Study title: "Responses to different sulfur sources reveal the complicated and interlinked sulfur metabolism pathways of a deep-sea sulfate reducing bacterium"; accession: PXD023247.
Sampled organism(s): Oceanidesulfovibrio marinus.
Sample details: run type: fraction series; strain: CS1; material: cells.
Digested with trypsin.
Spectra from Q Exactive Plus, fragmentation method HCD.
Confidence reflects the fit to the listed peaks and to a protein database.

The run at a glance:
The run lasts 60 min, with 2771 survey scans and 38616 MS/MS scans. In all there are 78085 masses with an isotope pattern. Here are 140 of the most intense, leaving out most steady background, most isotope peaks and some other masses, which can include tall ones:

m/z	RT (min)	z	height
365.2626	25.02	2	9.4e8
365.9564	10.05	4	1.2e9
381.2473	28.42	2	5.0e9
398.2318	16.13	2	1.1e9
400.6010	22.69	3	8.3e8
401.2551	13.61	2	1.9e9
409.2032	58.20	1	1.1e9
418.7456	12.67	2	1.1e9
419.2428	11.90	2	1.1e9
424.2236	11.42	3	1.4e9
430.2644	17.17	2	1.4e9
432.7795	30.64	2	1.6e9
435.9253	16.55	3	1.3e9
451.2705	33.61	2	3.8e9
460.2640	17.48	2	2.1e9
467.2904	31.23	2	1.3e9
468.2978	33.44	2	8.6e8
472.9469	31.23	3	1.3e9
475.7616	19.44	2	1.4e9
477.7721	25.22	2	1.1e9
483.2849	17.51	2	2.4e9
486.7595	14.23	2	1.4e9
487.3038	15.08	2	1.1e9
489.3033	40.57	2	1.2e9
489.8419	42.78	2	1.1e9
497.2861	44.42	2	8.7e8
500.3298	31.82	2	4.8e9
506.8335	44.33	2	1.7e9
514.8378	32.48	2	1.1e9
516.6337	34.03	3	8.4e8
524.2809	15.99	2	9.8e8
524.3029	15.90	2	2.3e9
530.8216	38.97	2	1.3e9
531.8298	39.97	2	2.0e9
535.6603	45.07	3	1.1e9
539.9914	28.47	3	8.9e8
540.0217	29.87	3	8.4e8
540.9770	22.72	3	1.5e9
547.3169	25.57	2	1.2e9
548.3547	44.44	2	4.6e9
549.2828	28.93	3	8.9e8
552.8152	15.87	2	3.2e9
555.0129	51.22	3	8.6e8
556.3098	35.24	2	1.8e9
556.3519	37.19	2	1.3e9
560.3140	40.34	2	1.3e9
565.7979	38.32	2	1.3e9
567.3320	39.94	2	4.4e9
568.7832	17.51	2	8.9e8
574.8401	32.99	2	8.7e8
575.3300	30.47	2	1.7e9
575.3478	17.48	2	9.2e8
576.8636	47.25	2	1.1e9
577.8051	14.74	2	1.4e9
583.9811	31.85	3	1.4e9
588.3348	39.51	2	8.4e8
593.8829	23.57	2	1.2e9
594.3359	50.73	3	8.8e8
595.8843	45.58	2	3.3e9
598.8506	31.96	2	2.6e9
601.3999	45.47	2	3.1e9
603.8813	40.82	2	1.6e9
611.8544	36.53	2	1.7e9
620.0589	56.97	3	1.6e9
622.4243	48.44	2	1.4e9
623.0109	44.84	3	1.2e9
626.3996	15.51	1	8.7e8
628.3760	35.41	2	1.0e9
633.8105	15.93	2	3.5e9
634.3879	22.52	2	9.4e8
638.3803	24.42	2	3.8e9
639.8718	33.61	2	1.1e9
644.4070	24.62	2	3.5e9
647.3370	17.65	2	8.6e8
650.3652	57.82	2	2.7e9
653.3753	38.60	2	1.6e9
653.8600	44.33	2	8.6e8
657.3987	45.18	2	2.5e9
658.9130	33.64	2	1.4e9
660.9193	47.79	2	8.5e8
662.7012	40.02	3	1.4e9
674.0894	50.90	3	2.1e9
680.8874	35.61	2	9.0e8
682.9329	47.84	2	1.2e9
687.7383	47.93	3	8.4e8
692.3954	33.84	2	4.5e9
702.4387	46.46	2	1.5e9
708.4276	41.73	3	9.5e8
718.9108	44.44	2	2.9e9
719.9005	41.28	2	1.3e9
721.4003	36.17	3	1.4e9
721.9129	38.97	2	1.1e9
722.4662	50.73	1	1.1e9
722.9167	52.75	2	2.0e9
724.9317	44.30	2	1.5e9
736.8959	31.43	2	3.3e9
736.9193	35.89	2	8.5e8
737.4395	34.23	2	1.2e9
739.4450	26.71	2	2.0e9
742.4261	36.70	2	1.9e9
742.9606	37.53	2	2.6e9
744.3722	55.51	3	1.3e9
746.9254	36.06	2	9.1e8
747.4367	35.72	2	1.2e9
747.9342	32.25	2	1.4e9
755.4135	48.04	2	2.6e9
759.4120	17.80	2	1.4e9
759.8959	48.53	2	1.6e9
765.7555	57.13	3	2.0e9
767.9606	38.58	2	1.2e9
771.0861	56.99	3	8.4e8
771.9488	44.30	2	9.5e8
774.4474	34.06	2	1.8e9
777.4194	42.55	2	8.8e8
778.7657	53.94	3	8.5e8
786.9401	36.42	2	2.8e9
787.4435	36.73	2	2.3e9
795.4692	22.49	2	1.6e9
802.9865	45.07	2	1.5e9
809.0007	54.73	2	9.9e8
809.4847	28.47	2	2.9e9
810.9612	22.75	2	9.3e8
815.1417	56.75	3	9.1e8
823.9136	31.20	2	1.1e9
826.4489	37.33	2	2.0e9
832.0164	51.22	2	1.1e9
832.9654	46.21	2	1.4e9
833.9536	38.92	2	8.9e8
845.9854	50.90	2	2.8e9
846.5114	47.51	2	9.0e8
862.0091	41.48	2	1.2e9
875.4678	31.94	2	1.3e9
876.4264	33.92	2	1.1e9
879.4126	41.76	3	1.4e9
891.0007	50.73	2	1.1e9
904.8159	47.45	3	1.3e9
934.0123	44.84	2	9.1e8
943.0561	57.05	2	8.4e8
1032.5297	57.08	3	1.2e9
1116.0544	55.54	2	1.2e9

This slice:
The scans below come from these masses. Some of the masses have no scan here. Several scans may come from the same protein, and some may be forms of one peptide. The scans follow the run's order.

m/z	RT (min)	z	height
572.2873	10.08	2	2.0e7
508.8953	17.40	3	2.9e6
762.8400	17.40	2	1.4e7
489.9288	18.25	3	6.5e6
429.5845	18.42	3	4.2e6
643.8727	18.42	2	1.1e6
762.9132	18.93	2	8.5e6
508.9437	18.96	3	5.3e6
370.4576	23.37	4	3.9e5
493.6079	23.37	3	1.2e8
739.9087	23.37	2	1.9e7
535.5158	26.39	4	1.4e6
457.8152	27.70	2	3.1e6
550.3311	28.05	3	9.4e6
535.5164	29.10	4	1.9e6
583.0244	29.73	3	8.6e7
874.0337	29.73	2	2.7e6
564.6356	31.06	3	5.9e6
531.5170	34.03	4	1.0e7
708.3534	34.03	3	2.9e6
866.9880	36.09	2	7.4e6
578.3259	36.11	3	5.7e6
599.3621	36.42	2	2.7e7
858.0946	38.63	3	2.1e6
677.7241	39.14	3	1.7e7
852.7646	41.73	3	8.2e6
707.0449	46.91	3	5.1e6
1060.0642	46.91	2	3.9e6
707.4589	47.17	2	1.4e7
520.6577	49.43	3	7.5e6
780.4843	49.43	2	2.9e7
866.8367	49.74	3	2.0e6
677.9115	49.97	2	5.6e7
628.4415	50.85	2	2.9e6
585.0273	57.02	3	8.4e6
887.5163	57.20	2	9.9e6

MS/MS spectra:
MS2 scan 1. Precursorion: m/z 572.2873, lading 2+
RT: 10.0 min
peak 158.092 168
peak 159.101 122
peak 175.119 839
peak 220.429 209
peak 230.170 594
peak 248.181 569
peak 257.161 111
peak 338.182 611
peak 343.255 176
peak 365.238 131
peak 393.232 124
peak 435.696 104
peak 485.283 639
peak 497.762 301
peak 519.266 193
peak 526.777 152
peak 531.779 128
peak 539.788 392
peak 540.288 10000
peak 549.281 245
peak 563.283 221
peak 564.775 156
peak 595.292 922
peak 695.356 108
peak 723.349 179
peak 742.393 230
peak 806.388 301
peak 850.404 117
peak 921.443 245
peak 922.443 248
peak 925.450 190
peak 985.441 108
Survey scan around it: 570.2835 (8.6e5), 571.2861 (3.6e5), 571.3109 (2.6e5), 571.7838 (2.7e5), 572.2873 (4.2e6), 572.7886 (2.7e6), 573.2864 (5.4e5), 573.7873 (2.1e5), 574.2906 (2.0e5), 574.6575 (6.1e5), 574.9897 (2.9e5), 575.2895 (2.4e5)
Fragment assignments:
158.092,y1-NH3
175.119,y1
230.170,whole tag
257.161,y2-NH3
365.238,a1
393.232,b1
485.283,y4-CH4SO
540.288,prec-CH4SO²⁺
549.281,y4
563.283,prec-H2O²⁺
595.292,b3
695.356,a4
723.349,b4
806.388,b5-CH4SO
Top hit: [TMT6plex]-YSDQM[Oxidation]VR
Estimated probability: 0.99

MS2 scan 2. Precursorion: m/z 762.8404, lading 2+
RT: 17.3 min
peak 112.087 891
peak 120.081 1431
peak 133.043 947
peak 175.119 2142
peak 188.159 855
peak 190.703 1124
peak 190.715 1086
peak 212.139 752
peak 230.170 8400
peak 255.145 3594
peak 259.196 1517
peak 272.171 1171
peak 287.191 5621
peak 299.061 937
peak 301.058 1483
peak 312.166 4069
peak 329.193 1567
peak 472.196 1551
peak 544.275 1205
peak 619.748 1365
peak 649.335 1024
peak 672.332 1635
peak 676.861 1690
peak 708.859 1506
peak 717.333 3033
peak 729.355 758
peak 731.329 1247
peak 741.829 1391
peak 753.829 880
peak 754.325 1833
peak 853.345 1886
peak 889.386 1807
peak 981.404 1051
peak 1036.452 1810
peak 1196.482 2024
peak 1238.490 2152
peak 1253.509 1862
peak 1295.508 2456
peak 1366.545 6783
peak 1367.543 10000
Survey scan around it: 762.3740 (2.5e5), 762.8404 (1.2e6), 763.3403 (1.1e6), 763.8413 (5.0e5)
Fragment assignments:
112.087,immonium R-NH3
120.081,immonium F
133.043,immonium C(cam)
175.119,y1
230.170,whole tag
255.145,y2-NH3
259.196,a1
272.171,y2
287.191,b1
312.166,y3-NH3
329.193,y3
472.196,y4-NH3
544.275,b3
619.748,y10²⁺
672.332,b4
729.355,b5
753.829,prec-H2O²⁺
754.325,prec-NH3²⁺
853.345,y7
889.386,b6
981.404,y8
1036.452,b7
1196.482,b8
1238.490,y10
1253.509,b9
Top hit: [TMT6plex]-GPC[Carbamidomethyl]QGC[Carbamidomethyl]FC[Carbamidomethyl]GPR
Estimated probability: 0.99

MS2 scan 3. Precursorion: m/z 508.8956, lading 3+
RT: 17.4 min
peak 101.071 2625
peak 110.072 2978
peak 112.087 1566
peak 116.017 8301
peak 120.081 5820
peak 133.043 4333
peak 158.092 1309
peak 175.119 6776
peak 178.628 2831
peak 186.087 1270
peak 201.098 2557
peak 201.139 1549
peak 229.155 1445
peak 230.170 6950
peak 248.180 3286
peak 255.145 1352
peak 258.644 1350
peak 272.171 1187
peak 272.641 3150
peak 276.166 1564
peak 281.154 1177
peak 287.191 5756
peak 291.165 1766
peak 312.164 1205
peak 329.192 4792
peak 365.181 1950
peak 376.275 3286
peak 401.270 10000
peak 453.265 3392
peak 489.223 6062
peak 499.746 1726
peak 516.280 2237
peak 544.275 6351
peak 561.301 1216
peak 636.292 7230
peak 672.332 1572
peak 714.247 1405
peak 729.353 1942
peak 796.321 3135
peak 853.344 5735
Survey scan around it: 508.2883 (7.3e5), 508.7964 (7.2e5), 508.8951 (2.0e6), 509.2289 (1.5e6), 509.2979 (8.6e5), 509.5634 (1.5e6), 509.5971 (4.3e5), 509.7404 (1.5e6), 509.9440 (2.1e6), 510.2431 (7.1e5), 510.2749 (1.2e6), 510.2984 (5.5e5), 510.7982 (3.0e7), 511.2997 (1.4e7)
Same neutral mass as scan 2, in a different charge state and at about the same time. Shared peaks include scan 2's b1, b3, b4, b5, y1, y2, y3 and y7.
Fragment assignments:
101.071,immonium Q
112.087,immonium R-NH3
120.081,immonium F
133.043,immonium C(cam)
158.092,y1-NH3
175.119,y1
186.087,int QG
230.170,whole tag
255.145,y2-NH3
272.171,y2
287.191,b1
312.164,y3-NH3
329.192,y3
489.223,y4
516.280,a3
544.275,b3
636.292,y5
672.332,b4
729.353,b5
796.321,y6
853.344,y7
Top hit: [TMT6plex]-GPC[Carbamidomethyl]QGC[Carbamidomethyl]FC[Carbamidomethyl]GPR
Estimated probability: 0.99

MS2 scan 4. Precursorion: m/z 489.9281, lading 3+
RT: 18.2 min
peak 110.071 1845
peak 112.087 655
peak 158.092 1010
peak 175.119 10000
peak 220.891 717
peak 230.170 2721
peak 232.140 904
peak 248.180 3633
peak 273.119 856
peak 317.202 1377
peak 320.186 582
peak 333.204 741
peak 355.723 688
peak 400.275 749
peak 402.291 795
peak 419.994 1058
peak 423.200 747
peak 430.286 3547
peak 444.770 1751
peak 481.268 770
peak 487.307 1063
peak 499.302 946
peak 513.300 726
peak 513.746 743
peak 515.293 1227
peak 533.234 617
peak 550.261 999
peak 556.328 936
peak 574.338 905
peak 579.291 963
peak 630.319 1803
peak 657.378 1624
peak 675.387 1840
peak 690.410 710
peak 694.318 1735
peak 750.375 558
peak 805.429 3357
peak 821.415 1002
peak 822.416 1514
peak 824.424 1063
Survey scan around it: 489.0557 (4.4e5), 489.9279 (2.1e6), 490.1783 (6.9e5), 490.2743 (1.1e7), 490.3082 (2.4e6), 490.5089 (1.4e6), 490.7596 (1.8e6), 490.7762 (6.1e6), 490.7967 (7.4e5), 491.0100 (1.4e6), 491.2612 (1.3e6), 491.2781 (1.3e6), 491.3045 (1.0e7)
Fragment assignments:
112.087,immonium R-NH3
158.092,y1-NH3
175.119,y1
230.170,whole tag
400.275,b2
423.200,y3
487.307,b3
515.293,y5-CH4SO
556.328,b4-H2O
574.338,b4
579.291,y5
630.319,y6-CH4SO
657.378,b5-H2O
675.387,b5
694.318,y6
Top hit: [TMT6plex]-VASSTVDGVM[Oxidation]TR
Estimated probability: 0.99

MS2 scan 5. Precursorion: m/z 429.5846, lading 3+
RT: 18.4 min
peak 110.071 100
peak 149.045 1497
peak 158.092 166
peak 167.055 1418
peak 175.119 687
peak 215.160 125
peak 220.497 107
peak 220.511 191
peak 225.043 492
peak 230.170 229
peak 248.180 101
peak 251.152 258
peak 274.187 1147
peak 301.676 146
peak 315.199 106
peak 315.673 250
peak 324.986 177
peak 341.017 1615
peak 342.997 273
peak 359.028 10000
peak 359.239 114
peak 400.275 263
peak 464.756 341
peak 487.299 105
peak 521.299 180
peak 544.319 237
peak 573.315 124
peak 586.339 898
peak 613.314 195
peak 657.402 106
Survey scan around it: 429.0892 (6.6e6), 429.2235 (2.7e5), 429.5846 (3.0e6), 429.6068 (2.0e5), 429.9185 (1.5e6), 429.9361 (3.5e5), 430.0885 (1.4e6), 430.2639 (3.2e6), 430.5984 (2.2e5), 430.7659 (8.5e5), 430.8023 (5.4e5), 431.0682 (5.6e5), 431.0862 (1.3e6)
Fragment assignments:
158.092,y1-NH3
175.119,y1
230.170,whole tag
251.152,b2²⁺
315.673,b3²⁺
359.239,y3
464.756,b6²⁺
487.299,y4
521.299,b7²⁺
544.319,y5
613.314,b3-NH3
657.402,y6
Top hit: [TMT6plex]-RDELGQLAR
Estimated probability: 0.90

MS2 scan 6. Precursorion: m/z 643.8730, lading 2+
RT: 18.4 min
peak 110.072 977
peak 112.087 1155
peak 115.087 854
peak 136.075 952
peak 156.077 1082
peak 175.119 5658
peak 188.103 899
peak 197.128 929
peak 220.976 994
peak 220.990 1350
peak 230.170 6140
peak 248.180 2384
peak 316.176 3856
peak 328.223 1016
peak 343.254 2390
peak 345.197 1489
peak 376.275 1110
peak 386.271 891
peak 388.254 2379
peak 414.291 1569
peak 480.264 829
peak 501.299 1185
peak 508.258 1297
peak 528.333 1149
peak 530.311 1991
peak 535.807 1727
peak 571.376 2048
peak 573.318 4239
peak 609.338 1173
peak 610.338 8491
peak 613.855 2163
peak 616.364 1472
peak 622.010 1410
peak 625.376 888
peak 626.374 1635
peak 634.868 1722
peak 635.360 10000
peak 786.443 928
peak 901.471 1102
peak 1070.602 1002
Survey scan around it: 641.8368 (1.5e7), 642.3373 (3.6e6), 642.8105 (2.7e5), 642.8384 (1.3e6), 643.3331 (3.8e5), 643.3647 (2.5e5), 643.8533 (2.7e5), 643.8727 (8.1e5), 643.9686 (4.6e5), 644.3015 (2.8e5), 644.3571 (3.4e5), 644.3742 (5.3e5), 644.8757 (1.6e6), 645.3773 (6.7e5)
Fragment assignments:
112.087,immonium R-NH3
175.119,y1
230.170,whole tag
386.271,b1
501.299,b2
634.868,prec-H2O²⁺
635.360,prec-NH3²⁺
786.443,y7
901.471,y8
Top hit: [TMT6plex]-RDELGQLAR
Estimated probability: 0.90

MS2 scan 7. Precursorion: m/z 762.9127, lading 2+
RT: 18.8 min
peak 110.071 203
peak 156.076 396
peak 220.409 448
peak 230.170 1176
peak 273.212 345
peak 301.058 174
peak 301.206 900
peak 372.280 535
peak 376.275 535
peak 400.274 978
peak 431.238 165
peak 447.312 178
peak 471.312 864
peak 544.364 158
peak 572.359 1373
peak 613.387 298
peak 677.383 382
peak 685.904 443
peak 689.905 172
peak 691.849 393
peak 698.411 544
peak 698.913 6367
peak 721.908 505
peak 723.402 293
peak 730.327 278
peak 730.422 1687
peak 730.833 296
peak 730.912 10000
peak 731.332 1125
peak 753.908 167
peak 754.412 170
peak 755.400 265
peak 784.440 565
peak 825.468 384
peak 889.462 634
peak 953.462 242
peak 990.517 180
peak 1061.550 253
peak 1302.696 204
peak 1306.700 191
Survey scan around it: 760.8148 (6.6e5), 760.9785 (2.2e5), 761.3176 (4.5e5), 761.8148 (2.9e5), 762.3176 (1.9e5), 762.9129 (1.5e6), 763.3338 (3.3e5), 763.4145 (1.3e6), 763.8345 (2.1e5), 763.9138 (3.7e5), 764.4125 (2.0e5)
Fragment assignments:
230.170,whole tag
273.212,a1
301.206,b1
372.280,a2
376.275,y1
400.274,b2
447.312,y2
471.312,b3
544.364,a4
572.359,b4
677.383,y4-CH4SO
730.912,prec-CH4SO²⁺
753.908,prec-H2O²⁺
754.412,prec-H2O²⁺ iso1
784.440,b6
889.462,y6-CH4SO
953.462,y6
990.517,y7-CH4SO
1061.550,y8-CH4SO
Top hit: [TMT6plex]-AVATPDM[Oxidation]M[Oxidation]AK[TMT6plex]
Estimated probability: 0.99

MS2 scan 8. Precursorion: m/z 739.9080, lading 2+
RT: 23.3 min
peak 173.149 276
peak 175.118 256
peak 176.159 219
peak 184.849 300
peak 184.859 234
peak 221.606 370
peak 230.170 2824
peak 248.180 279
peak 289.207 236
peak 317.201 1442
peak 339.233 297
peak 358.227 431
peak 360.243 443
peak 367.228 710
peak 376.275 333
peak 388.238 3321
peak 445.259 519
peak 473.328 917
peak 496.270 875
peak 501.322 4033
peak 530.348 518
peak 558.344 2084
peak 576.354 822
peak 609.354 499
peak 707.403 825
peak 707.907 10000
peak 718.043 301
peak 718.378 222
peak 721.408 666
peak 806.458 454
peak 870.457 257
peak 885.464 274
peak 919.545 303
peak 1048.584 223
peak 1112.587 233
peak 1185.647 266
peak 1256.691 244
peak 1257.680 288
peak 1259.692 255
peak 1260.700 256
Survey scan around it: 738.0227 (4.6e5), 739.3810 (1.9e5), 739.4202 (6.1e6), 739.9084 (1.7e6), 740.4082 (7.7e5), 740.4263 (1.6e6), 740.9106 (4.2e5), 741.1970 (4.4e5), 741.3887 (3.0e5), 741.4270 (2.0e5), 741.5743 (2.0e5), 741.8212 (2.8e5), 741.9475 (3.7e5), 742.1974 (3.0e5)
Fragment assignments:
230.170,whole tag
339.233,a1
367.228,b1
376.275,y1
496.270,b2
530.348,y3-CH4SO
609.354,b3
707.907,prec-CH4SO²⁺
806.458,y5-CH4SO
870.457,y5
885.464,b5
919.545,y6-CH4SO
1048.584,y7-CH4SO
1112.587,y7
Top hit: [TMT6plex]-HEIFEAM[Oxidation]K[TMT6plex]
Estimated probability: 0.90

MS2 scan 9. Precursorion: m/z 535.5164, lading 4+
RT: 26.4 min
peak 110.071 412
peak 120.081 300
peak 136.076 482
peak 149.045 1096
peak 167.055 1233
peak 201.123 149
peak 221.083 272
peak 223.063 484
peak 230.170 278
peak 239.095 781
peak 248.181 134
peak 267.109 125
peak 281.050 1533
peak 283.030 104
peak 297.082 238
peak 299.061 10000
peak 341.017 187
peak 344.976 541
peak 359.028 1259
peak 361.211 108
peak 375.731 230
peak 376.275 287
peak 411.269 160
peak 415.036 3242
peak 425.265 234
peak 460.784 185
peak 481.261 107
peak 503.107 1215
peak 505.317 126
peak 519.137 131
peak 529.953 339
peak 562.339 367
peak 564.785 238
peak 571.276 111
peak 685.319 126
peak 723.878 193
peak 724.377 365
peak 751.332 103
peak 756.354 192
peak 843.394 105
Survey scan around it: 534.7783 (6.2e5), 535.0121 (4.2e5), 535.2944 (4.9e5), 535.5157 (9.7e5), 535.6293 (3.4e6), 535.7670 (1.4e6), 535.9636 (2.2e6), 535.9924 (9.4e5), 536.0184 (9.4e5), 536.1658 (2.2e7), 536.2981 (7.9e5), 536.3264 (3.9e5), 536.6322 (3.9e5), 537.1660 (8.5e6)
Fragment assignments:
110.071,immonium H
120.081,immonium F
136.076,immonium Y
230.170,whole tag
361.211,b1
376.275,y1
505.317,y2
562.339,y3
564.785,y7²⁺
751.332,b4
Top hit: [TMT6plex]-MM[Oxidation]QDFIHEHYGEK[TMT6plex]
Estimated probability: 0.80
Next best: [TMT6plex]-M[Oxidation]MQDFIHEHYGEK[TMT6plex] (0.10)

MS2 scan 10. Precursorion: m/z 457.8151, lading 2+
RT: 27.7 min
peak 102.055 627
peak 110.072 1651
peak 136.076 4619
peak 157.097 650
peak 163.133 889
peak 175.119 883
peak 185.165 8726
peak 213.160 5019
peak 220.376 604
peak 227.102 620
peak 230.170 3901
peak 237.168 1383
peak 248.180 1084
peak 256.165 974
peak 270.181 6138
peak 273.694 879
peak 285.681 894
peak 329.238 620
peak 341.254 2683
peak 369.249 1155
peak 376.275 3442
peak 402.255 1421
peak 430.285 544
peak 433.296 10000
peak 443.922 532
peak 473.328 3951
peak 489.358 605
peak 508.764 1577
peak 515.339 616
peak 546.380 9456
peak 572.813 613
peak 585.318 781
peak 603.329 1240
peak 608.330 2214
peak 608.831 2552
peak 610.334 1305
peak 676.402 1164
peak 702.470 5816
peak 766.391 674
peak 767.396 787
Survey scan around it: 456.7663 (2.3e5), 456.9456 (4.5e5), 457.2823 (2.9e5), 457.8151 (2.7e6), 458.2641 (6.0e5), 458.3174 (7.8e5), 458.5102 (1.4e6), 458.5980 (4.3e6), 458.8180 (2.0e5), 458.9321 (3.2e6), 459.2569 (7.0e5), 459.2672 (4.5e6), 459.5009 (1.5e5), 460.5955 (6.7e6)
Fragment assignments:
157.097,int VG
185.165,a2
213.160,b2
230.170,whole tag
256.165,int VGV
270.181,b3
341.254,a4
369.249,b4
376.275,y1
433.296,y2
546.380,y3
702.470,y5
Top hit: LVGVIGK[TMT6plex]
Estimated probability: 0.98

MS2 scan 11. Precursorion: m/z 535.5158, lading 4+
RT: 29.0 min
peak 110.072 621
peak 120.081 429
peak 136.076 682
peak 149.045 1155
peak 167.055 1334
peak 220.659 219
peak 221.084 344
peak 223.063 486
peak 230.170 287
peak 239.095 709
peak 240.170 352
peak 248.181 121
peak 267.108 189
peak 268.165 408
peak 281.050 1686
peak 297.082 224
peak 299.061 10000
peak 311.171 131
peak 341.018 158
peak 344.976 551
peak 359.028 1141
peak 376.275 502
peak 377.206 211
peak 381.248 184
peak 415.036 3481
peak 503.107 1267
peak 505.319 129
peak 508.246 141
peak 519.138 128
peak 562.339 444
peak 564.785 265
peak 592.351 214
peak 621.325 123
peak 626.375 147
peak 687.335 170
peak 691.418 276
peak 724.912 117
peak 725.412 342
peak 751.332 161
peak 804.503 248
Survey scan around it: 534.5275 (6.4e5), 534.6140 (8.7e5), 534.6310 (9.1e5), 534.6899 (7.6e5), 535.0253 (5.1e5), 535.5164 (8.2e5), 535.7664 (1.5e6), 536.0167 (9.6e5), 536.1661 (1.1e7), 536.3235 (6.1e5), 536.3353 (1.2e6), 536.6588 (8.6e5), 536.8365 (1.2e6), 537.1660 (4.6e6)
Fragment assignments:
110.072,immonium H
120.081,immonium F
136.076,immonium Y
230.170,whole tag
376.275,y1
377.206,b1
505.319,y2
508.246,b2
562.339,y3
564.785,y7²⁺
621.325,y8²⁺
687.335,b4-CH4SO
751.332,b4
Top hit: [TMT6plex]-M[Oxidation]MQDFIHEHYGEK[TMT6plex]
Estimated probability: 0.85

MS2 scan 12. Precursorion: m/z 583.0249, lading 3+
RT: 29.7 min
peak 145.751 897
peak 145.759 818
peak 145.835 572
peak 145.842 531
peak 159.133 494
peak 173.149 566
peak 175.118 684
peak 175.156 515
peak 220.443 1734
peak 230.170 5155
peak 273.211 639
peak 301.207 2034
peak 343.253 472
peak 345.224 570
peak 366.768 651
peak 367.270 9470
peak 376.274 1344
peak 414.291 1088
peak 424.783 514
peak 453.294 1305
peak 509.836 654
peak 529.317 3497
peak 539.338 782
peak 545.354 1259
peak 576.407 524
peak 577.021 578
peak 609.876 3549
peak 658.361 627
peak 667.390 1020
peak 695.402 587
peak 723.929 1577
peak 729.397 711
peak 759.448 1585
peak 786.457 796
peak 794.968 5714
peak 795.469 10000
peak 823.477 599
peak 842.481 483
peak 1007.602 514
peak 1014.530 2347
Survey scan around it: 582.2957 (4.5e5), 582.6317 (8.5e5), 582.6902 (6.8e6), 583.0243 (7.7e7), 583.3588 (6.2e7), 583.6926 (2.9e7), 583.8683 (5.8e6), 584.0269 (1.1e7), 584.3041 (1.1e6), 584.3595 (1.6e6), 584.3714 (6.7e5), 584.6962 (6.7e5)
Fragment assignments:
230.170,whole tag
273.211,a1
301.207,b1
367.270,y2²⁺
376.274,y1
414.291,b2
424.783,y3²⁺
453.294,y4²⁺
509.836,y5²⁺
529.317,b3
545.354,y6²⁺
577.021,prec-H2O³⁺
609.876,y7²⁺
658.361,b4
667.390,y8²⁺
723.929,y9²⁺
729.397,b5
842.481,b6
1014.530,b8
Top hit: [TMT6plex]-AIDEALGDK[TMT6plex]K[TMT6plex]
Estimated probability: 0.99

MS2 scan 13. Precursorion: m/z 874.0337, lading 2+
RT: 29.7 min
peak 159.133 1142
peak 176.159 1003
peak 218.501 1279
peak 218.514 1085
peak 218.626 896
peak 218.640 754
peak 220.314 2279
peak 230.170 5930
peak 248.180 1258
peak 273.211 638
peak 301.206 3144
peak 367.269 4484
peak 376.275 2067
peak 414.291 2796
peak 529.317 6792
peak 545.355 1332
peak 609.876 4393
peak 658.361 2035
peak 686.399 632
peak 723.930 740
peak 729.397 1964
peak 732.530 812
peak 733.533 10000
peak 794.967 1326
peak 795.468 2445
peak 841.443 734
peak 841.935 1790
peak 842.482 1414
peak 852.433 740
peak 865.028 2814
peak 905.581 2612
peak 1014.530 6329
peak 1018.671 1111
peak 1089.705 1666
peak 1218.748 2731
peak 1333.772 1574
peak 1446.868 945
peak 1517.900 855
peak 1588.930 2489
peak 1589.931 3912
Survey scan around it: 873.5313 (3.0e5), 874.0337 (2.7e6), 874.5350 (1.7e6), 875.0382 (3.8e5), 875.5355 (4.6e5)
Same neutral mass as scan 12, at another charge and at about the same time. Recurring here: scan 12's b4, b5, b6, b8, y1, y6²⁺, y7²⁺ and y9²⁺.
Fragment assignments:
230.170,whole tag
273.211,a1
301.206,b1
376.275,y1
414.291,b2
529.317,b3
545.355,y6²⁺
609.876,y7²⁺
658.361,b4
686.399,b9²⁺
723.930,y9²⁺
729.397,b5
733.533,y2
842.482,b6
865.028,prec-H2O²⁺
905.581,y4
1014.530,b8
1018.671,y5
1089.705,y6
1218.748,y7
1333.772,y8
1446.868,y9
Top hit: [TMT6plex]-AIDEALGDK[TMT6plex]K[TMT6plex]
Estimated probability: 0.99

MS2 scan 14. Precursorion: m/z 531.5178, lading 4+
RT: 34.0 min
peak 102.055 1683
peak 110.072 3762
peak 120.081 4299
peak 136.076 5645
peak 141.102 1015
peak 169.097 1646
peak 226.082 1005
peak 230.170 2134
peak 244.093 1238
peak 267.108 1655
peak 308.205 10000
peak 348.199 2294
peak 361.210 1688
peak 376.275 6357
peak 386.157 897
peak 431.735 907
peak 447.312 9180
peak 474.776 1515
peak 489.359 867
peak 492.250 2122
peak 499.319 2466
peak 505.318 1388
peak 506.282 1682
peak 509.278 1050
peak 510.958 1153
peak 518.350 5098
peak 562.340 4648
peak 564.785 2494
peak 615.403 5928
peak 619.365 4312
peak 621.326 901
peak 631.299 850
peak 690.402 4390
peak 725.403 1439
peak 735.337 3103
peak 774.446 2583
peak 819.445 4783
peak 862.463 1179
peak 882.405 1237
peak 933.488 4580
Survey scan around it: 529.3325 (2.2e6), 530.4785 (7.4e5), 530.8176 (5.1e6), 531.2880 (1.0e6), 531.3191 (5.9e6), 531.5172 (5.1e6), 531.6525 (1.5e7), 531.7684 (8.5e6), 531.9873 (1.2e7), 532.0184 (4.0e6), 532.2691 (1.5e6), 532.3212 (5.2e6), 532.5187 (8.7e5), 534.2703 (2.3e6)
Against scan 11, this peptide measures about 15.99 Da lighter. Recurring here: scan 11's y1, y2, y3, y7²⁺ and y8²⁺. Moved by the same mass: that scan's b1 to 361.210, b2 to 492.250, b4 to 735.337.
Fragment assignments:
102.055,immonium E
110.072,immonium H
120.081,immonium F
136.076,immonium Y
230.170,whole tag
361.210,b1
376.275,y1
431.735,y5²⁺
492.250,b2
505.318,y2
562.340,y3
564.785,y7²⁺
621.326,y8²⁺
631.299,b8²⁺
725.403,y4
735.337,b4
862.463,y5
882.405,b5
Top hit: [TMT6plex]-MMQDFIHEHYGEK[TMT6plex]
Estimated probability: 0.99

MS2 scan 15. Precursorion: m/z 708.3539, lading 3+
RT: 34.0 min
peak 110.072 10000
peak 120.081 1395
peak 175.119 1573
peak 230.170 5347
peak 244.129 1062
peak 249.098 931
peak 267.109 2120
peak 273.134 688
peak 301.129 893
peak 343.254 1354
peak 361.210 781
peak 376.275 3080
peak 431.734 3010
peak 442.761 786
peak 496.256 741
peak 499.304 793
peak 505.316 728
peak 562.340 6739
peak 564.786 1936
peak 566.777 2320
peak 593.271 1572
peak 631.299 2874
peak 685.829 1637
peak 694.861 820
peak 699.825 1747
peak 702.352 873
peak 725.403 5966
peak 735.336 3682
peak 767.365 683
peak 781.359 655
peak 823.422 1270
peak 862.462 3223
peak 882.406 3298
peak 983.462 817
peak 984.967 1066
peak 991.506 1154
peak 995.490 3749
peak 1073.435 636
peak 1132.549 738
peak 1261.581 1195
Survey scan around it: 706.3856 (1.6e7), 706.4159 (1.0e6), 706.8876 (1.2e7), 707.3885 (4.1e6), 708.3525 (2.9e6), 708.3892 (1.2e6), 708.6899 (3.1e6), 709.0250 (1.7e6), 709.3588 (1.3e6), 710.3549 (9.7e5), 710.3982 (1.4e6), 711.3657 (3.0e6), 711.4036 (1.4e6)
Same neutral mass as scan 14, in a different charge state and at about the same time. Shared peaks include that scan's b8²⁺, y1, y2, y3, y4, y5, y5²⁺ and y7²⁺.
Fragment assignments:
110.072,immonium H
120.081,immonium F
230.170,whole tag
249.098,int HE-H2O
267.109,int HE
273.134,int HY-CO
301.129,int HY
361.210,b1
376.275,y1
431.734,y5²⁺
496.256,y6²⁺
505.316,y2
562.340,y3
564.786,y7²⁺
566.777,b7²⁺
631.299,b8²⁺
694.861,y9²⁺
699.825,b9²⁺
702.352,prec-H2O³⁺
725.403,y4
735.336,b4
781.359,b10²⁺
862.462,y5
882.406,b5
991.506,y6
995.490,b6
1132.549,b7
1261.581,b8
Top hit: [TMT6plex]-MMQDFIHEHYGEK[TMT6plex]
Estimated probability: 0.99

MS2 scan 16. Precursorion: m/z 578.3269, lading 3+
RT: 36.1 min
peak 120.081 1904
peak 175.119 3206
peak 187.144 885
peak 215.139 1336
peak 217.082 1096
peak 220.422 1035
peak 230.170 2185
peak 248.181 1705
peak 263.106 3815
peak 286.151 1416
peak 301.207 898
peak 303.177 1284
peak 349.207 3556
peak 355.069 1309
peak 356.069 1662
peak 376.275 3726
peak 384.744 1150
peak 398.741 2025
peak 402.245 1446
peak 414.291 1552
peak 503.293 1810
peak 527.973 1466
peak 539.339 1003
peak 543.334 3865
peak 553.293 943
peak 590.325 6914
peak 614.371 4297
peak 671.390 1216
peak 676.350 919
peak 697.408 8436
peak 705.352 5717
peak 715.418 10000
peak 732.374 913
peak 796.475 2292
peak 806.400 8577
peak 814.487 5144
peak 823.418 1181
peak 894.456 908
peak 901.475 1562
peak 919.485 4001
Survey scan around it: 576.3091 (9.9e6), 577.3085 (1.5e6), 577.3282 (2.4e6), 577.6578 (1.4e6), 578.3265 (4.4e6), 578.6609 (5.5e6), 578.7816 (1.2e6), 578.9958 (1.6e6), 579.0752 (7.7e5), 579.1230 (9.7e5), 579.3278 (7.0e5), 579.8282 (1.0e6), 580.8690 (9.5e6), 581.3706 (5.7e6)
Fragment assignments:
175.119,y1
187.144,int LT-CO
215.139,int LT
217.082,int TD
230.170,whole tag
286.151,y2-NH3
301.207,b1
303.177,y2
402.245,y3
414.291,b2
503.293,y4
543.334,b3
590.325,y5
614.371,b4
697.408,b5-H2O
705.352,y6
715.418,b5
796.475,b6-H2O
806.400,y7
814.487,b6
901.475,y8-H2O
919.485,y8
Top hit: [TMT6plex]-ALEATVLTDSTVQR
Estimated probability: 0.99

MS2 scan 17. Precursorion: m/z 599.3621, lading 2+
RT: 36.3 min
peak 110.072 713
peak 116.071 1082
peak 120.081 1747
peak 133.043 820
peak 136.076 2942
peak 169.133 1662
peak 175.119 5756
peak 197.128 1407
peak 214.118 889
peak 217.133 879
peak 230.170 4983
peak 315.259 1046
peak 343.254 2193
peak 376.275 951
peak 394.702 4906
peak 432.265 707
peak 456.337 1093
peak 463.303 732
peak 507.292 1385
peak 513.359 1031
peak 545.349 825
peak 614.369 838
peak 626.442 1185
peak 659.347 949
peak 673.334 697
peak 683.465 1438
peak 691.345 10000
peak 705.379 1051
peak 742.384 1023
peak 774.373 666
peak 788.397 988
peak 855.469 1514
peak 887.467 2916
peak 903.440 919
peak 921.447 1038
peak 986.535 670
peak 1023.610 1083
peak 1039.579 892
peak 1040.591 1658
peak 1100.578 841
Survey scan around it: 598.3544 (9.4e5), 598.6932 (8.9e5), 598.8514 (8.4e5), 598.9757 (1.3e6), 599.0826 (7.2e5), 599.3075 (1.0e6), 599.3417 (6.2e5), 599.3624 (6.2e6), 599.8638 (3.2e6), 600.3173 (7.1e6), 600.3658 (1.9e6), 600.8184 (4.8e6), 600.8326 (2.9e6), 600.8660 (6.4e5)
Fragment assignments:
175.119,y1
230.170,whole tag
315.259,a1
343.254,b1
456.337,b2
513.359,b3
626.442,b4
683.465,b5
742.384,y7
855.469,y8
1023.610,b8
Top hit: [TMT6plex]-LLGLGPQDR
Estimated probability: 0.99

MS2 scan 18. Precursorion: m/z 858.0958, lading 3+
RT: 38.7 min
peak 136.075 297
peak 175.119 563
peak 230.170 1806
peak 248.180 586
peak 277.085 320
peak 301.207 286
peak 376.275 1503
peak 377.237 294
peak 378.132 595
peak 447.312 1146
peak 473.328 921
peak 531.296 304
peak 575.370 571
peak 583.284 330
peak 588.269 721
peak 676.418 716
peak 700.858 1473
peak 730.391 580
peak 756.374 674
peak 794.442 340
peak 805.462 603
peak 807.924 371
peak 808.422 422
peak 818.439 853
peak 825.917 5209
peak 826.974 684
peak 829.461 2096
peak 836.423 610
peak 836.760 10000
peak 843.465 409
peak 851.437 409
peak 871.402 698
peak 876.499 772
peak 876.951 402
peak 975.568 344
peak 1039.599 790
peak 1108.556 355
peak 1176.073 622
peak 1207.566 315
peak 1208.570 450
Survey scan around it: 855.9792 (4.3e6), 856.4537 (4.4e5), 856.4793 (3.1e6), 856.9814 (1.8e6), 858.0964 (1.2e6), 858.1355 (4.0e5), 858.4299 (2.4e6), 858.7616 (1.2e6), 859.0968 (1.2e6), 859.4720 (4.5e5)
Fragment assignments:
136.075,immonium Y
175.119,y1
230.170,whole tag
377.237,b1
583.284,y5
700.858,b8²⁺
756.374,b4
807.924,b10²⁺
808.422,b10²⁺ iso1
836.760,prec-CH4SO³⁺
851.437,y13²⁺
871.402,b5
1108.556,y10-CH4SO
Top hit: [TMT6plex]-FTYDDK[TMT6plex]GDTLVM[Oxidation]EYTSGR
Estimated probability: 0.90

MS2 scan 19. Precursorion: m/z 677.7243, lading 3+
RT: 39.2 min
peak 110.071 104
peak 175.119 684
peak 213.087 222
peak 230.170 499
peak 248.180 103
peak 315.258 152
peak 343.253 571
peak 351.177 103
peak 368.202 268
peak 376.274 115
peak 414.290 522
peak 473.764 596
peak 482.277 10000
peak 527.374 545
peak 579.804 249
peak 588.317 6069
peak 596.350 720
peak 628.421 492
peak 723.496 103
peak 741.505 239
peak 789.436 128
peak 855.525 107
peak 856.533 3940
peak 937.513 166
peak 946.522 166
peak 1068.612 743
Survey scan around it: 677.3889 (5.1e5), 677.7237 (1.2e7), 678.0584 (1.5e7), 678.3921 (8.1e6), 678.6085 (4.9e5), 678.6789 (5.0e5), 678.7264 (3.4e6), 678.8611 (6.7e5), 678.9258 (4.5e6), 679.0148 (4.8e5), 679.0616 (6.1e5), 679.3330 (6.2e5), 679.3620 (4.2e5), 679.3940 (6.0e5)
Fragment assignments:
175.119,y1
213.087,int DP
230.170,whole tag
315.258,a1
343.253,b1
368.202,int PNR
414.290,b2
473.764,y8-NH3²⁺
482.277,y8²⁺
527.374,b3
579.804,y10-NH3²⁺
588.317,y10²⁺
596.350,y5
628.421,b4
723.496,b5-H2O
741.505,b5
856.533,b6
946.522,y8-NH3
1068.612,b8
Top hit: [TMT6plex]-LALTLDPDPNRPPQVR
Estimated probability: 0.99

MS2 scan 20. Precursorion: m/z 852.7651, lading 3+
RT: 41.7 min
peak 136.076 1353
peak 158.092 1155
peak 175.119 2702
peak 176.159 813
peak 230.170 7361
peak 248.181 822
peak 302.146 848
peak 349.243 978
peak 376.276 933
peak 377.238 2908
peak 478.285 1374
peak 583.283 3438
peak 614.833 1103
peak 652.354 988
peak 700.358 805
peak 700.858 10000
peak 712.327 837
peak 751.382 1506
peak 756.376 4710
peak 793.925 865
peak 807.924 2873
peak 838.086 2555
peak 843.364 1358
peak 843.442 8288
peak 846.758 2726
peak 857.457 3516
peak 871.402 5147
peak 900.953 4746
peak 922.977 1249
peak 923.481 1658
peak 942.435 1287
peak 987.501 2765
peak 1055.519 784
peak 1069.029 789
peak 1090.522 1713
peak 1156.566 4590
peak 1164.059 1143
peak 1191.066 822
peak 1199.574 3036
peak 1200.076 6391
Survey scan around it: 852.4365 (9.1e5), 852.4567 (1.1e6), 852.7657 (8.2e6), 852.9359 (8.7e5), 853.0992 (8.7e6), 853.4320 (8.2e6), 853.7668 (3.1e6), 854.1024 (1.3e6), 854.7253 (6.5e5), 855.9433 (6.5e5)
Compared with scan 18, the neutral mass is about 15.99 Da lighter. Recurring here: scan 18's b1, b4, b5, b8²⁺, b10²⁺, y1 and y5. Shifted by that mass, divided by the ion's charge: that scan's y13²⁺ to 843.442.
Fragment assignments:
136.076,immonium Y
158.092,y1-NH3
175.119,y1
230.170,whole tag
302.146,y3-NH3
349.243,a1
377.238,b1
478.285,b2
583.283,y5
614.833,b6²⁺
700.858,b8²⁺
712.327,y6
751.382,b9²⁺
756.376,b4
807.924,b10²⁺
843.364,y7
843.442,y13²⁺
846.758,prec-H2O³⁺
857.457,b11²⁺
871.402,b5
900.953,y14²⁺
922.977,b12²⁺
923.481,b12²⁺ iso1
942.435,y8
987.501,b13²⁺
1055.519,y9
1069.029,b14²⁺
1090.522,y17²⁺
1156.566,y10
Top hit: [TMT6plex]-FTYDDK[TMT6plex]GDTLVMEYTSGR
Estimated probability: 0.99

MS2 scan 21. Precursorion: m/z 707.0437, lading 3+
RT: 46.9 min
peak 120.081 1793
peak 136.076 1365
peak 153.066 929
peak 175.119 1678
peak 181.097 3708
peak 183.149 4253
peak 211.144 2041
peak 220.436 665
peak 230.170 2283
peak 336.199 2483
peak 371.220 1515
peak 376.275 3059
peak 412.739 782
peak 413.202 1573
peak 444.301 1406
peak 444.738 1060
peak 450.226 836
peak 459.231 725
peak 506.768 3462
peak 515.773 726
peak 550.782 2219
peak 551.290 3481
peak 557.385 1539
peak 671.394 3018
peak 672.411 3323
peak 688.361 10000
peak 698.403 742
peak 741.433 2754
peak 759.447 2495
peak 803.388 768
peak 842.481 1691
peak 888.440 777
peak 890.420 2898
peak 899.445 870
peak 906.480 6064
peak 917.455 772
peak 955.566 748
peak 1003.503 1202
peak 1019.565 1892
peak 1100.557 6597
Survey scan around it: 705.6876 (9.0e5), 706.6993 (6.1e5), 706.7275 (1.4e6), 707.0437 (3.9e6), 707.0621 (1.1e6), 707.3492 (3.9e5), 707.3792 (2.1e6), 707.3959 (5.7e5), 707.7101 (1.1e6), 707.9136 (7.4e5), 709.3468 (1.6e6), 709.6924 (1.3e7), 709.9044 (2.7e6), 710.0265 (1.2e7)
Fragment assignments:
175.119,y1
183.149,int IP-CO
211.144,int IP
230.170,whole tag
413.202,int PLSD
444.301,b2
550.782,y10²⁺
557.385,b3
672.411,b4
688.361,y6
741.433,b5-H2O
759.447,b5
803.388,y7
842.481,b6-CH4SO
890.420,y8
906.480,b6
955.566,b7-CH4SO
1003.503,y9
1019.565,b7
1100.557,y10
Top hit: [TMT6plex]-TILDSM[Oxidation]IPLSDPSSLER
Estimated probability: 0.99

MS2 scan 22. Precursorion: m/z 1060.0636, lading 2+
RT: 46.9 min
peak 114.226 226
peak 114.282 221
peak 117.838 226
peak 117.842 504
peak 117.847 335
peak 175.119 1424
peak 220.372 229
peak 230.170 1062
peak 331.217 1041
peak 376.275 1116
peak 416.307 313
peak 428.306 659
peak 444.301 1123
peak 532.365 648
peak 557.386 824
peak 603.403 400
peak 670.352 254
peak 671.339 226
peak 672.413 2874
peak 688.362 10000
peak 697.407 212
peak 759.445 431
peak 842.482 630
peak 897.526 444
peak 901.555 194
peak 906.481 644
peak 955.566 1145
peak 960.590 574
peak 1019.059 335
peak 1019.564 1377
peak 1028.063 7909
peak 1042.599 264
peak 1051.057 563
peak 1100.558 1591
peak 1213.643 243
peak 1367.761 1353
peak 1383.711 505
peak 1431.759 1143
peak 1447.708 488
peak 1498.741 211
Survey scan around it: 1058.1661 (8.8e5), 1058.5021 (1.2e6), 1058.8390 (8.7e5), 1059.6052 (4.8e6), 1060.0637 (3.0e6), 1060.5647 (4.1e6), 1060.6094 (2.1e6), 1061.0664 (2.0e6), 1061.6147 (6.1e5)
Same neutral mass as scan 21, in a different charge state and at about the same time. Recurring here: scan 21's b3, b4, b5, b6, b7, y1, y6 and y10.
Fragment assignments:
175.119,y1
230.170,whole tag
331.217,b1
416.307,a2
444.301,b2
557.386,b3
670.352,y6-H2O
671.339,y6-NH3
672.413,b4
688.362,y6
759.445,b5
842.482,b6-CH4SO
906.481,b6
955.566,b7-CH4SO
1019.564,b7
1028.063,prec-CH4SO²⁺
1051.057,prec-H2O²⁺
1100.558,y10
1213.643,y11
1367.761,b11-CH4SO
1383.711,y13-CH4SO
1431.759,b11
1447.708,y13
1498.741,y14-CH4SO
Top hit: [TMT6plex]-TILDSM[Oxidation]IPLSDPSSLER
Estimated probability: 0.99

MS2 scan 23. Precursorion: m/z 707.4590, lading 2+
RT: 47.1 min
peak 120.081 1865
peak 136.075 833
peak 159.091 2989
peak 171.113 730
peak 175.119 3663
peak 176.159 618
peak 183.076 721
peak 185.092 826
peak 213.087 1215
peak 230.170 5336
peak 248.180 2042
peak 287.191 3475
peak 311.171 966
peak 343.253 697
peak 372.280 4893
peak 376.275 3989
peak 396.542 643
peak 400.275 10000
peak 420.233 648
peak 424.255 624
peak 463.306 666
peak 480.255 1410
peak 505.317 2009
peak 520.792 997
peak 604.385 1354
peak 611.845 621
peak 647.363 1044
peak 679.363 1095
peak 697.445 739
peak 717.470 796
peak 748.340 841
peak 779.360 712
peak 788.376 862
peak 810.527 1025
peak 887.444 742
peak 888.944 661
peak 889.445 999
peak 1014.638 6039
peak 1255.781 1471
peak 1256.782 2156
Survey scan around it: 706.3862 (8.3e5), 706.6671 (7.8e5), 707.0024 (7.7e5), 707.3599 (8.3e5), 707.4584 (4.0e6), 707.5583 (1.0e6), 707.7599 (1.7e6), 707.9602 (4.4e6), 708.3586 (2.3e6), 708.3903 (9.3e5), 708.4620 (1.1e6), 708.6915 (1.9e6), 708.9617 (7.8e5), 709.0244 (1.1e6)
Fragment assignments:
185.092,int PS
230.170,whole tag
287.191,b1
372.280,a2
376.275,y1
400.275,b2
505.317,y2
604.385,y3
697.445,b5
717.470,y4
810.527,b6
1014.638,y7
Top hit: [TMT6plex]-GIPSLLVEK[TMT6plex]
Estimated probability: 0.99

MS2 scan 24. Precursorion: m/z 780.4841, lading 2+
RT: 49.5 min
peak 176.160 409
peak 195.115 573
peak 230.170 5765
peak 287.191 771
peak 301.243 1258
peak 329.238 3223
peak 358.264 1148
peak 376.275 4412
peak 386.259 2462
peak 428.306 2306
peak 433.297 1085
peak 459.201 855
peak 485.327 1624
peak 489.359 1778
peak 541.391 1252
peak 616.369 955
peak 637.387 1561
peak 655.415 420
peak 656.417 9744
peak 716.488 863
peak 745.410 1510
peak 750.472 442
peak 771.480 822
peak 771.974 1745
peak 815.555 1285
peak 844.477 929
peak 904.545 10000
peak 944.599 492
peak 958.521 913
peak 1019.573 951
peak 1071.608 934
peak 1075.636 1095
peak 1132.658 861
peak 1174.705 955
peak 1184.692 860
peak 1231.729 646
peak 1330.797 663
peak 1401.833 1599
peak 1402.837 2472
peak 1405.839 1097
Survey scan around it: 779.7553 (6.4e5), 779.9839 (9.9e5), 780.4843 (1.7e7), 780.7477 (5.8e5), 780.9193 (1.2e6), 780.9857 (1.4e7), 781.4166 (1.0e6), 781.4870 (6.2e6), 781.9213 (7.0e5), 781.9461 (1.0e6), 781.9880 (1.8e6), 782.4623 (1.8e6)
Fragment assignments:
230.170,whole tag
301.243,a1
329.238,b1
358.264,y1-H2O
376.275,y1
428.306,b2
433.297,y2
541.391,b3
616.369,y10²⁺
637.387,y4
656.417,b4
750.472,y5
771.480,prec-H2O²⁺
771.974,prec-NH3²⁺
904.545,y7
1019.573,y8
1132.658,y9
1184.692,b10
1231.729,y10
Top hit: [TMT6plex]-VVLDPGIGFGK[TMT6plex]
Estimated probability: 0.95
Probably co-isolated: [TMT6plex]-GVVMEVNLLK[TMT6plex]/2 at m/z 780.48, with b2 386.259, b3 485.327, y2 489.359, y4 716.488, b5 745.410, y5 815.555, b6 844.477, y6 944.599, b7 958.521, b8 1071.608, y7 1075.636, y8 1174.705

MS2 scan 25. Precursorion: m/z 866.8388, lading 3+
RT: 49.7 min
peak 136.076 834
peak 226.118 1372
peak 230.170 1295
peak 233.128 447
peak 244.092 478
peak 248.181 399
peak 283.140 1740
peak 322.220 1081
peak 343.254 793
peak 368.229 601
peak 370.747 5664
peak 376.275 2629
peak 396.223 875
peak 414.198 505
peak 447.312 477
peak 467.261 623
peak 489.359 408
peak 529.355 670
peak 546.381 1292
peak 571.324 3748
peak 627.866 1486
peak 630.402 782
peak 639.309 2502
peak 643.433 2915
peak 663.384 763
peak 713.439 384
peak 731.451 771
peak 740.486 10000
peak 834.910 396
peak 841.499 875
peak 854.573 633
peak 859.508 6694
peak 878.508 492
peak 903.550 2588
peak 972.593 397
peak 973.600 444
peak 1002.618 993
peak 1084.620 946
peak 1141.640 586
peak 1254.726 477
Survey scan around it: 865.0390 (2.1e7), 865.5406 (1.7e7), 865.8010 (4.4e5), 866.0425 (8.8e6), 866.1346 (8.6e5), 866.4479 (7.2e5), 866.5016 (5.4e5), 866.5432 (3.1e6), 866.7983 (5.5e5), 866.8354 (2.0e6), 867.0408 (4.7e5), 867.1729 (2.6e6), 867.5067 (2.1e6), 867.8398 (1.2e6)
Fragment assignments:
136.076,immonium Y
226.118,int QP
230.170,whole tag
244.092,int AGD
283.140,int PQG
322.220,y4²⁺
343.254,b1
370.747,y5²⁺
376.275,y1
396.223,int PQGL
467.261,int PQGLA
489.359,y2
529.355,b3
546.381,y3
630.402,b4
643.433,y4
713.439,b5-H2O
731.451,b5
740.486,y5
841.499,b6-H2O
859.508,b6
903.550,y6
1002.618,y7
1084.620,b8
1141.640,b9
1254.726,b10
Top hit: [TMT6plex]-LSVTTQPQGLAGDVVYPPGIK[TMT6plex]
Estimated probability: 0.99

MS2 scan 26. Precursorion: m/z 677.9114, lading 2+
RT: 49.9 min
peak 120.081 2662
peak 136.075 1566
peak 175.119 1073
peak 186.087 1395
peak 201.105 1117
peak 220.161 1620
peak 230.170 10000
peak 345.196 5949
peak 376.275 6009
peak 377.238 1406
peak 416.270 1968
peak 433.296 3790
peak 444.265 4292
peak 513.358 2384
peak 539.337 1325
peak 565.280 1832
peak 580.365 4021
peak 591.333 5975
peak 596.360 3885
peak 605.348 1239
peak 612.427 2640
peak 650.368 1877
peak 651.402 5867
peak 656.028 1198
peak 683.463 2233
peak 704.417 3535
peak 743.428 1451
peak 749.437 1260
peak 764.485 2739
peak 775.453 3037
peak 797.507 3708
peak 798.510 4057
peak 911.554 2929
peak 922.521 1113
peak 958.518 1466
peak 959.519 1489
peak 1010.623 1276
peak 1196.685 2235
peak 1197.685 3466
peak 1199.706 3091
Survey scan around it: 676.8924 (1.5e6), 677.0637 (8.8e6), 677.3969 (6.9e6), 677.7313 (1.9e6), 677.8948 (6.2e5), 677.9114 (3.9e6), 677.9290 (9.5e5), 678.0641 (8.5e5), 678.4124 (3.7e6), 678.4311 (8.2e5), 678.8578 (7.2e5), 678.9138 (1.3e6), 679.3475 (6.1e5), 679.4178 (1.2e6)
Fragment assignments:
120.081,immonium F
230.170,whole tag
345.196,b1
376.275,y1
416.270,a2
433.296,y2
444.265,b2
580.365,y3
591.333,b3
651.402,y4
704.417,b4
764.485,y5
775.453,b5
911.554,y6
922.521,b6
1010.623,y7
Top hit: [TMT6plex]-DVFIAFGK[TMT6plex]
Estimated probability: 0.99

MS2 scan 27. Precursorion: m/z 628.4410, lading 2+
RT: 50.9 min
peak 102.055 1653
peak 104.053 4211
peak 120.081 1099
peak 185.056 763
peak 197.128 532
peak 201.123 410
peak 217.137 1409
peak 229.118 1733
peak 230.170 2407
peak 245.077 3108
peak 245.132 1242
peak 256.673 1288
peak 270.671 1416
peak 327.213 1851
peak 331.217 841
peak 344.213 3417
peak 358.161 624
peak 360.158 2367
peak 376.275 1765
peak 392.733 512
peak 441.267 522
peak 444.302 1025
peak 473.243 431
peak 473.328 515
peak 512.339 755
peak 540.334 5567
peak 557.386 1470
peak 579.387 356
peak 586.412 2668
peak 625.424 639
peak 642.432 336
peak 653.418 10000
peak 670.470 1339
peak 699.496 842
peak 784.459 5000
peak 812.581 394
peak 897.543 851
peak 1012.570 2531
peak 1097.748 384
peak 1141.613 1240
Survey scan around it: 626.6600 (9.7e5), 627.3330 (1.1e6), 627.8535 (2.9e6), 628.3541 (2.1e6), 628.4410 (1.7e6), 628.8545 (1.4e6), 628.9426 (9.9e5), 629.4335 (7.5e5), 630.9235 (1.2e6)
Fragment assignments:
230.170,whole tag
331.217,b1
376.275,y1
444.302,b2
557.386,b3
586.412,y3
670.470,b4
699.496,y4
812.581,y5
Top hit: [TMT6plex]-TLILPLK[TMT6plex]
Estimated probability: 0.90

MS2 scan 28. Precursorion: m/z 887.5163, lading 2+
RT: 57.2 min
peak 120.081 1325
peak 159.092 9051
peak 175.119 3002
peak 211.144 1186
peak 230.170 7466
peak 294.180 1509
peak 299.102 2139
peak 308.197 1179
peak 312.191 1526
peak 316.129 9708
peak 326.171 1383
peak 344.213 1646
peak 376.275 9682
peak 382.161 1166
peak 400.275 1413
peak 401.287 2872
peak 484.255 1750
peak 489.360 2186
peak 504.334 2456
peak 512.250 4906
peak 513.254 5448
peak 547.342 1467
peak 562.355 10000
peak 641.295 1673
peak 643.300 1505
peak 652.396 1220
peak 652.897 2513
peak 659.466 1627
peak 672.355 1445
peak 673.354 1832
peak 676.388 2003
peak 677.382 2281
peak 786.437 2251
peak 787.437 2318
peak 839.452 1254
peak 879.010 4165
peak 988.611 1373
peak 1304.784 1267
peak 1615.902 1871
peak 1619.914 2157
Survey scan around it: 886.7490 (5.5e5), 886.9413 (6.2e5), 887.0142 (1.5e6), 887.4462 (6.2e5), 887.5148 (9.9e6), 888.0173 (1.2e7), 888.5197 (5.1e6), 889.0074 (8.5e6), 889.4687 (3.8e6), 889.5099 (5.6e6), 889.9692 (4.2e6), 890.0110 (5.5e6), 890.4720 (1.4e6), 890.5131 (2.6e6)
Fragment assignments:
120.081,immonium F
230.170,whole tag
376.275,y1
400.275,b2
489.360,y2
547.342,b3
659.466,y4
676.388,b4
839.452,b5
879.010,prec-NH3²⁺
Top hit: [TMT6plex]-GLFEYFEGIIK[TMT6plex]
Estimated probability: 0.99

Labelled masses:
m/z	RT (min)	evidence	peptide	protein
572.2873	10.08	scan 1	[TMT6plex]-YSDQM[Oxidation]VR	rplA
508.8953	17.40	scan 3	[TMT6plex]-GPC[Carbamidomethyl]QGC[Carbamidomethyl]FC[Carbamidomethyl]GPR	glpA
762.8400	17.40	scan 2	[TMT6plex]-GPC[Carbamidomethyl]QGC[Carbamidomethyl]FC[Carbamidomethyl]GPR	glpA
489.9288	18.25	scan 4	[TMT6plex]-VASSTVDGVM[Oxidation]TR	CBS domain-containing protein (A0A6P1ZIB9)
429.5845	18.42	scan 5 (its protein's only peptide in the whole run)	[TMT6plex]-RDELGQLAR	histidine kinase (A0ABX6NEN0) (rests on one peptide)
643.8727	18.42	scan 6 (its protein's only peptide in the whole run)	[TMT6plex]-RDELGQLAR	histidine kinase (A0ABX6NEN0) (rests on one peptide)
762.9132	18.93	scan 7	[TMT6plex]-AVATPDM[Oxidation]M[Oxidation]AK[TMT6plex]	rplA
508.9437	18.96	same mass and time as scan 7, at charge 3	[TMT6plex]-AVATPDM[Oxidation]M[Oxidation]AK[TMT6plex]	rplA
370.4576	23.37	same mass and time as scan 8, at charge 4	[TMT6plex]-HEIFEAM[Oxidation]K[TMT6plex]	rplA
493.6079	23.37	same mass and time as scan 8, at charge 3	[TMT6plex]-HEIFEAM[Oxidation]K[TMT6plex]	rplA
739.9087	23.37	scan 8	[TMT6plex]-HEIFEAM[Oxidation]K[TMT6plex]	rplA
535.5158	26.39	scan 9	[TMT6plex]-MM[Oxidation]QDFIHEHYGEK[TMT6plex] (site uncertain)	Chemotaxis protein (A0ABX6NDN5)
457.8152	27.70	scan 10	LVGVIGK[TMT6plex]	CBS domain-containing protein (A0A6P1ZIB9)
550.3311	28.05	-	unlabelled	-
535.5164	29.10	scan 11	[TMT6plex]-M[Oxidation]MQDFIHEHYGEK[TMT6plex]	Chemotaxis protein (A0ABX6NDN5)
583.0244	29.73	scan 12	[TMT6plex]-AIDEALGDK[TMT6plex]K[TMT6plex]	hisB
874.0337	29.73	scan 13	[TMT6plex]-AIDEALGDK[TMT6plex]K[TMT6plex]	hisB
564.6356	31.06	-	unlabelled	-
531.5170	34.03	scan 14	[TMT6plex]-MMQDFIHEHYGEK[TMT6plex]	Chemotaxis protein (A0ABX6NDN5)
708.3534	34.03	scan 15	[TMT6plex]-MMQDFIHEHYGEK[TMT6plex]	Chemotaxis protein (A0ABX6NDN5)
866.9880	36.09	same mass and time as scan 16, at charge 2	[TMT6plex]-ALEATVLTDSTVQR	Protein-disulfide reductase (A0A6P1ZIP4)
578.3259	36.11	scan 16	[TMT6plex]-ALEATVLTDSTVQR	Protein-disulfide reductase (A0A6P1ZIP4)
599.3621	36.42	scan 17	[TMT6plex]-LLGLGPQDR	folP
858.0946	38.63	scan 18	[TMT6plex]-FTYDDK[TMT6plex]GDTLVM[Oxidation]EYTSGR	Chemotaxis protein (A0ABX6NDN5)
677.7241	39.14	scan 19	[TMT6plex]-LALTLDPDPNRPPQVR	hisB
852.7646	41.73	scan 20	[TMT6plex]-FTYDDK[TMT6plex]GDTLVMEYTSGR	Chemotaxis protein (A0ABX6NDN5)
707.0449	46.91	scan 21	[TMT6plex]-TILDSM[Oxidation]IPLSDPSSLER	CBS domain-containing protein (A0A6P1ZIB9)
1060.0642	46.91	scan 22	[TMT6plex]-TILDSM[Oxidation]IPLSDPSSLER	CBS domain-containing protein (A0A6P1ZIB9)
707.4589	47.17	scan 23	[TMT6plex]-GIPSLLVEK[TMT6plex]	glpA
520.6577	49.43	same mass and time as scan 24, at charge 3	[TMT6plex]-VVLDPGIGFGK[TMT6plex]	folP
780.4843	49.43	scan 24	[TMT6plex]-VVLDPGIGFGK[TMT6plex]	folP
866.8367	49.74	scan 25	[TMT6plex]-LSVTTQPQGLAGDVVYPPGIK[TMT6plex]	Protein-disulfide reductase (A0A6P1ZIP4)
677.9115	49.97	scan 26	[TMT6plex]-DVFIAFGK[TMT6plex]	Chemotaxis protein (A0ABX6NDN5)
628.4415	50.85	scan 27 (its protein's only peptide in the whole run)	[TMT6plex]-TLILPLK[TMT6plex]	diguanylate cyclase (A0ABX6NC15) (rests on one peptide)
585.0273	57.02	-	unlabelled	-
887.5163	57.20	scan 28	[TMT6plex]-GLFEYFEGIIK[TMT6plex]	Chemotaxis protein (A0ABX6NDN5)

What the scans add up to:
- Scans 1, 7 and 8: 3 peptides of Large ribosomal subunit protein uL1 (rplA, A0A6P1ZIH1). These scans cover residues 20-27, 53-59 and 113-122 of its 234 residues.
- Scans 2, 3 and 23: 2 peptides of Glycerol-3-phosphate dehydrogenase (glpA, A0ABX6NLC3). These scans cover residues 28-36 and 457-467 of its 527 residues.
- Scans 4, 10, 21 and 22: 3 peptides of CBS domain-containing protein (DQK91_06750, A0A6P1ZIB9). These scans cover residues 68-84, 89-100 and 134-140 of its 155 residues.
- Scans 9, 11, 14, 15, 18, 20, 26 and 28: 4 peptides of Chemotaxis protein (E8L03_04815, A0ABX6NDN5). These scans cover residues 531-543, 585-592 and 637-665 of its 694 residues.
- Scans 12, 13 and 19: 2 peptides of Imidazoleglycerol-phosphate dehydratase (hisB, A0A6P1ZGS3). These scans cover residues 18-33 and 82-91 of its 199 residues.
- Scans 16 and 25: 2 peptides of Protein-disulfide reductase (DQK91_11705, A0A6P1ZIP4). These scans cover residues 93-113 and 559-572 of its 641 residues.
- Scans 17 and 24: 2 peptides of Dihydropteroate synthase (folP, A0ABX6NDA0). These scans cover residues 214-224 and 259-267 of its 311 residues.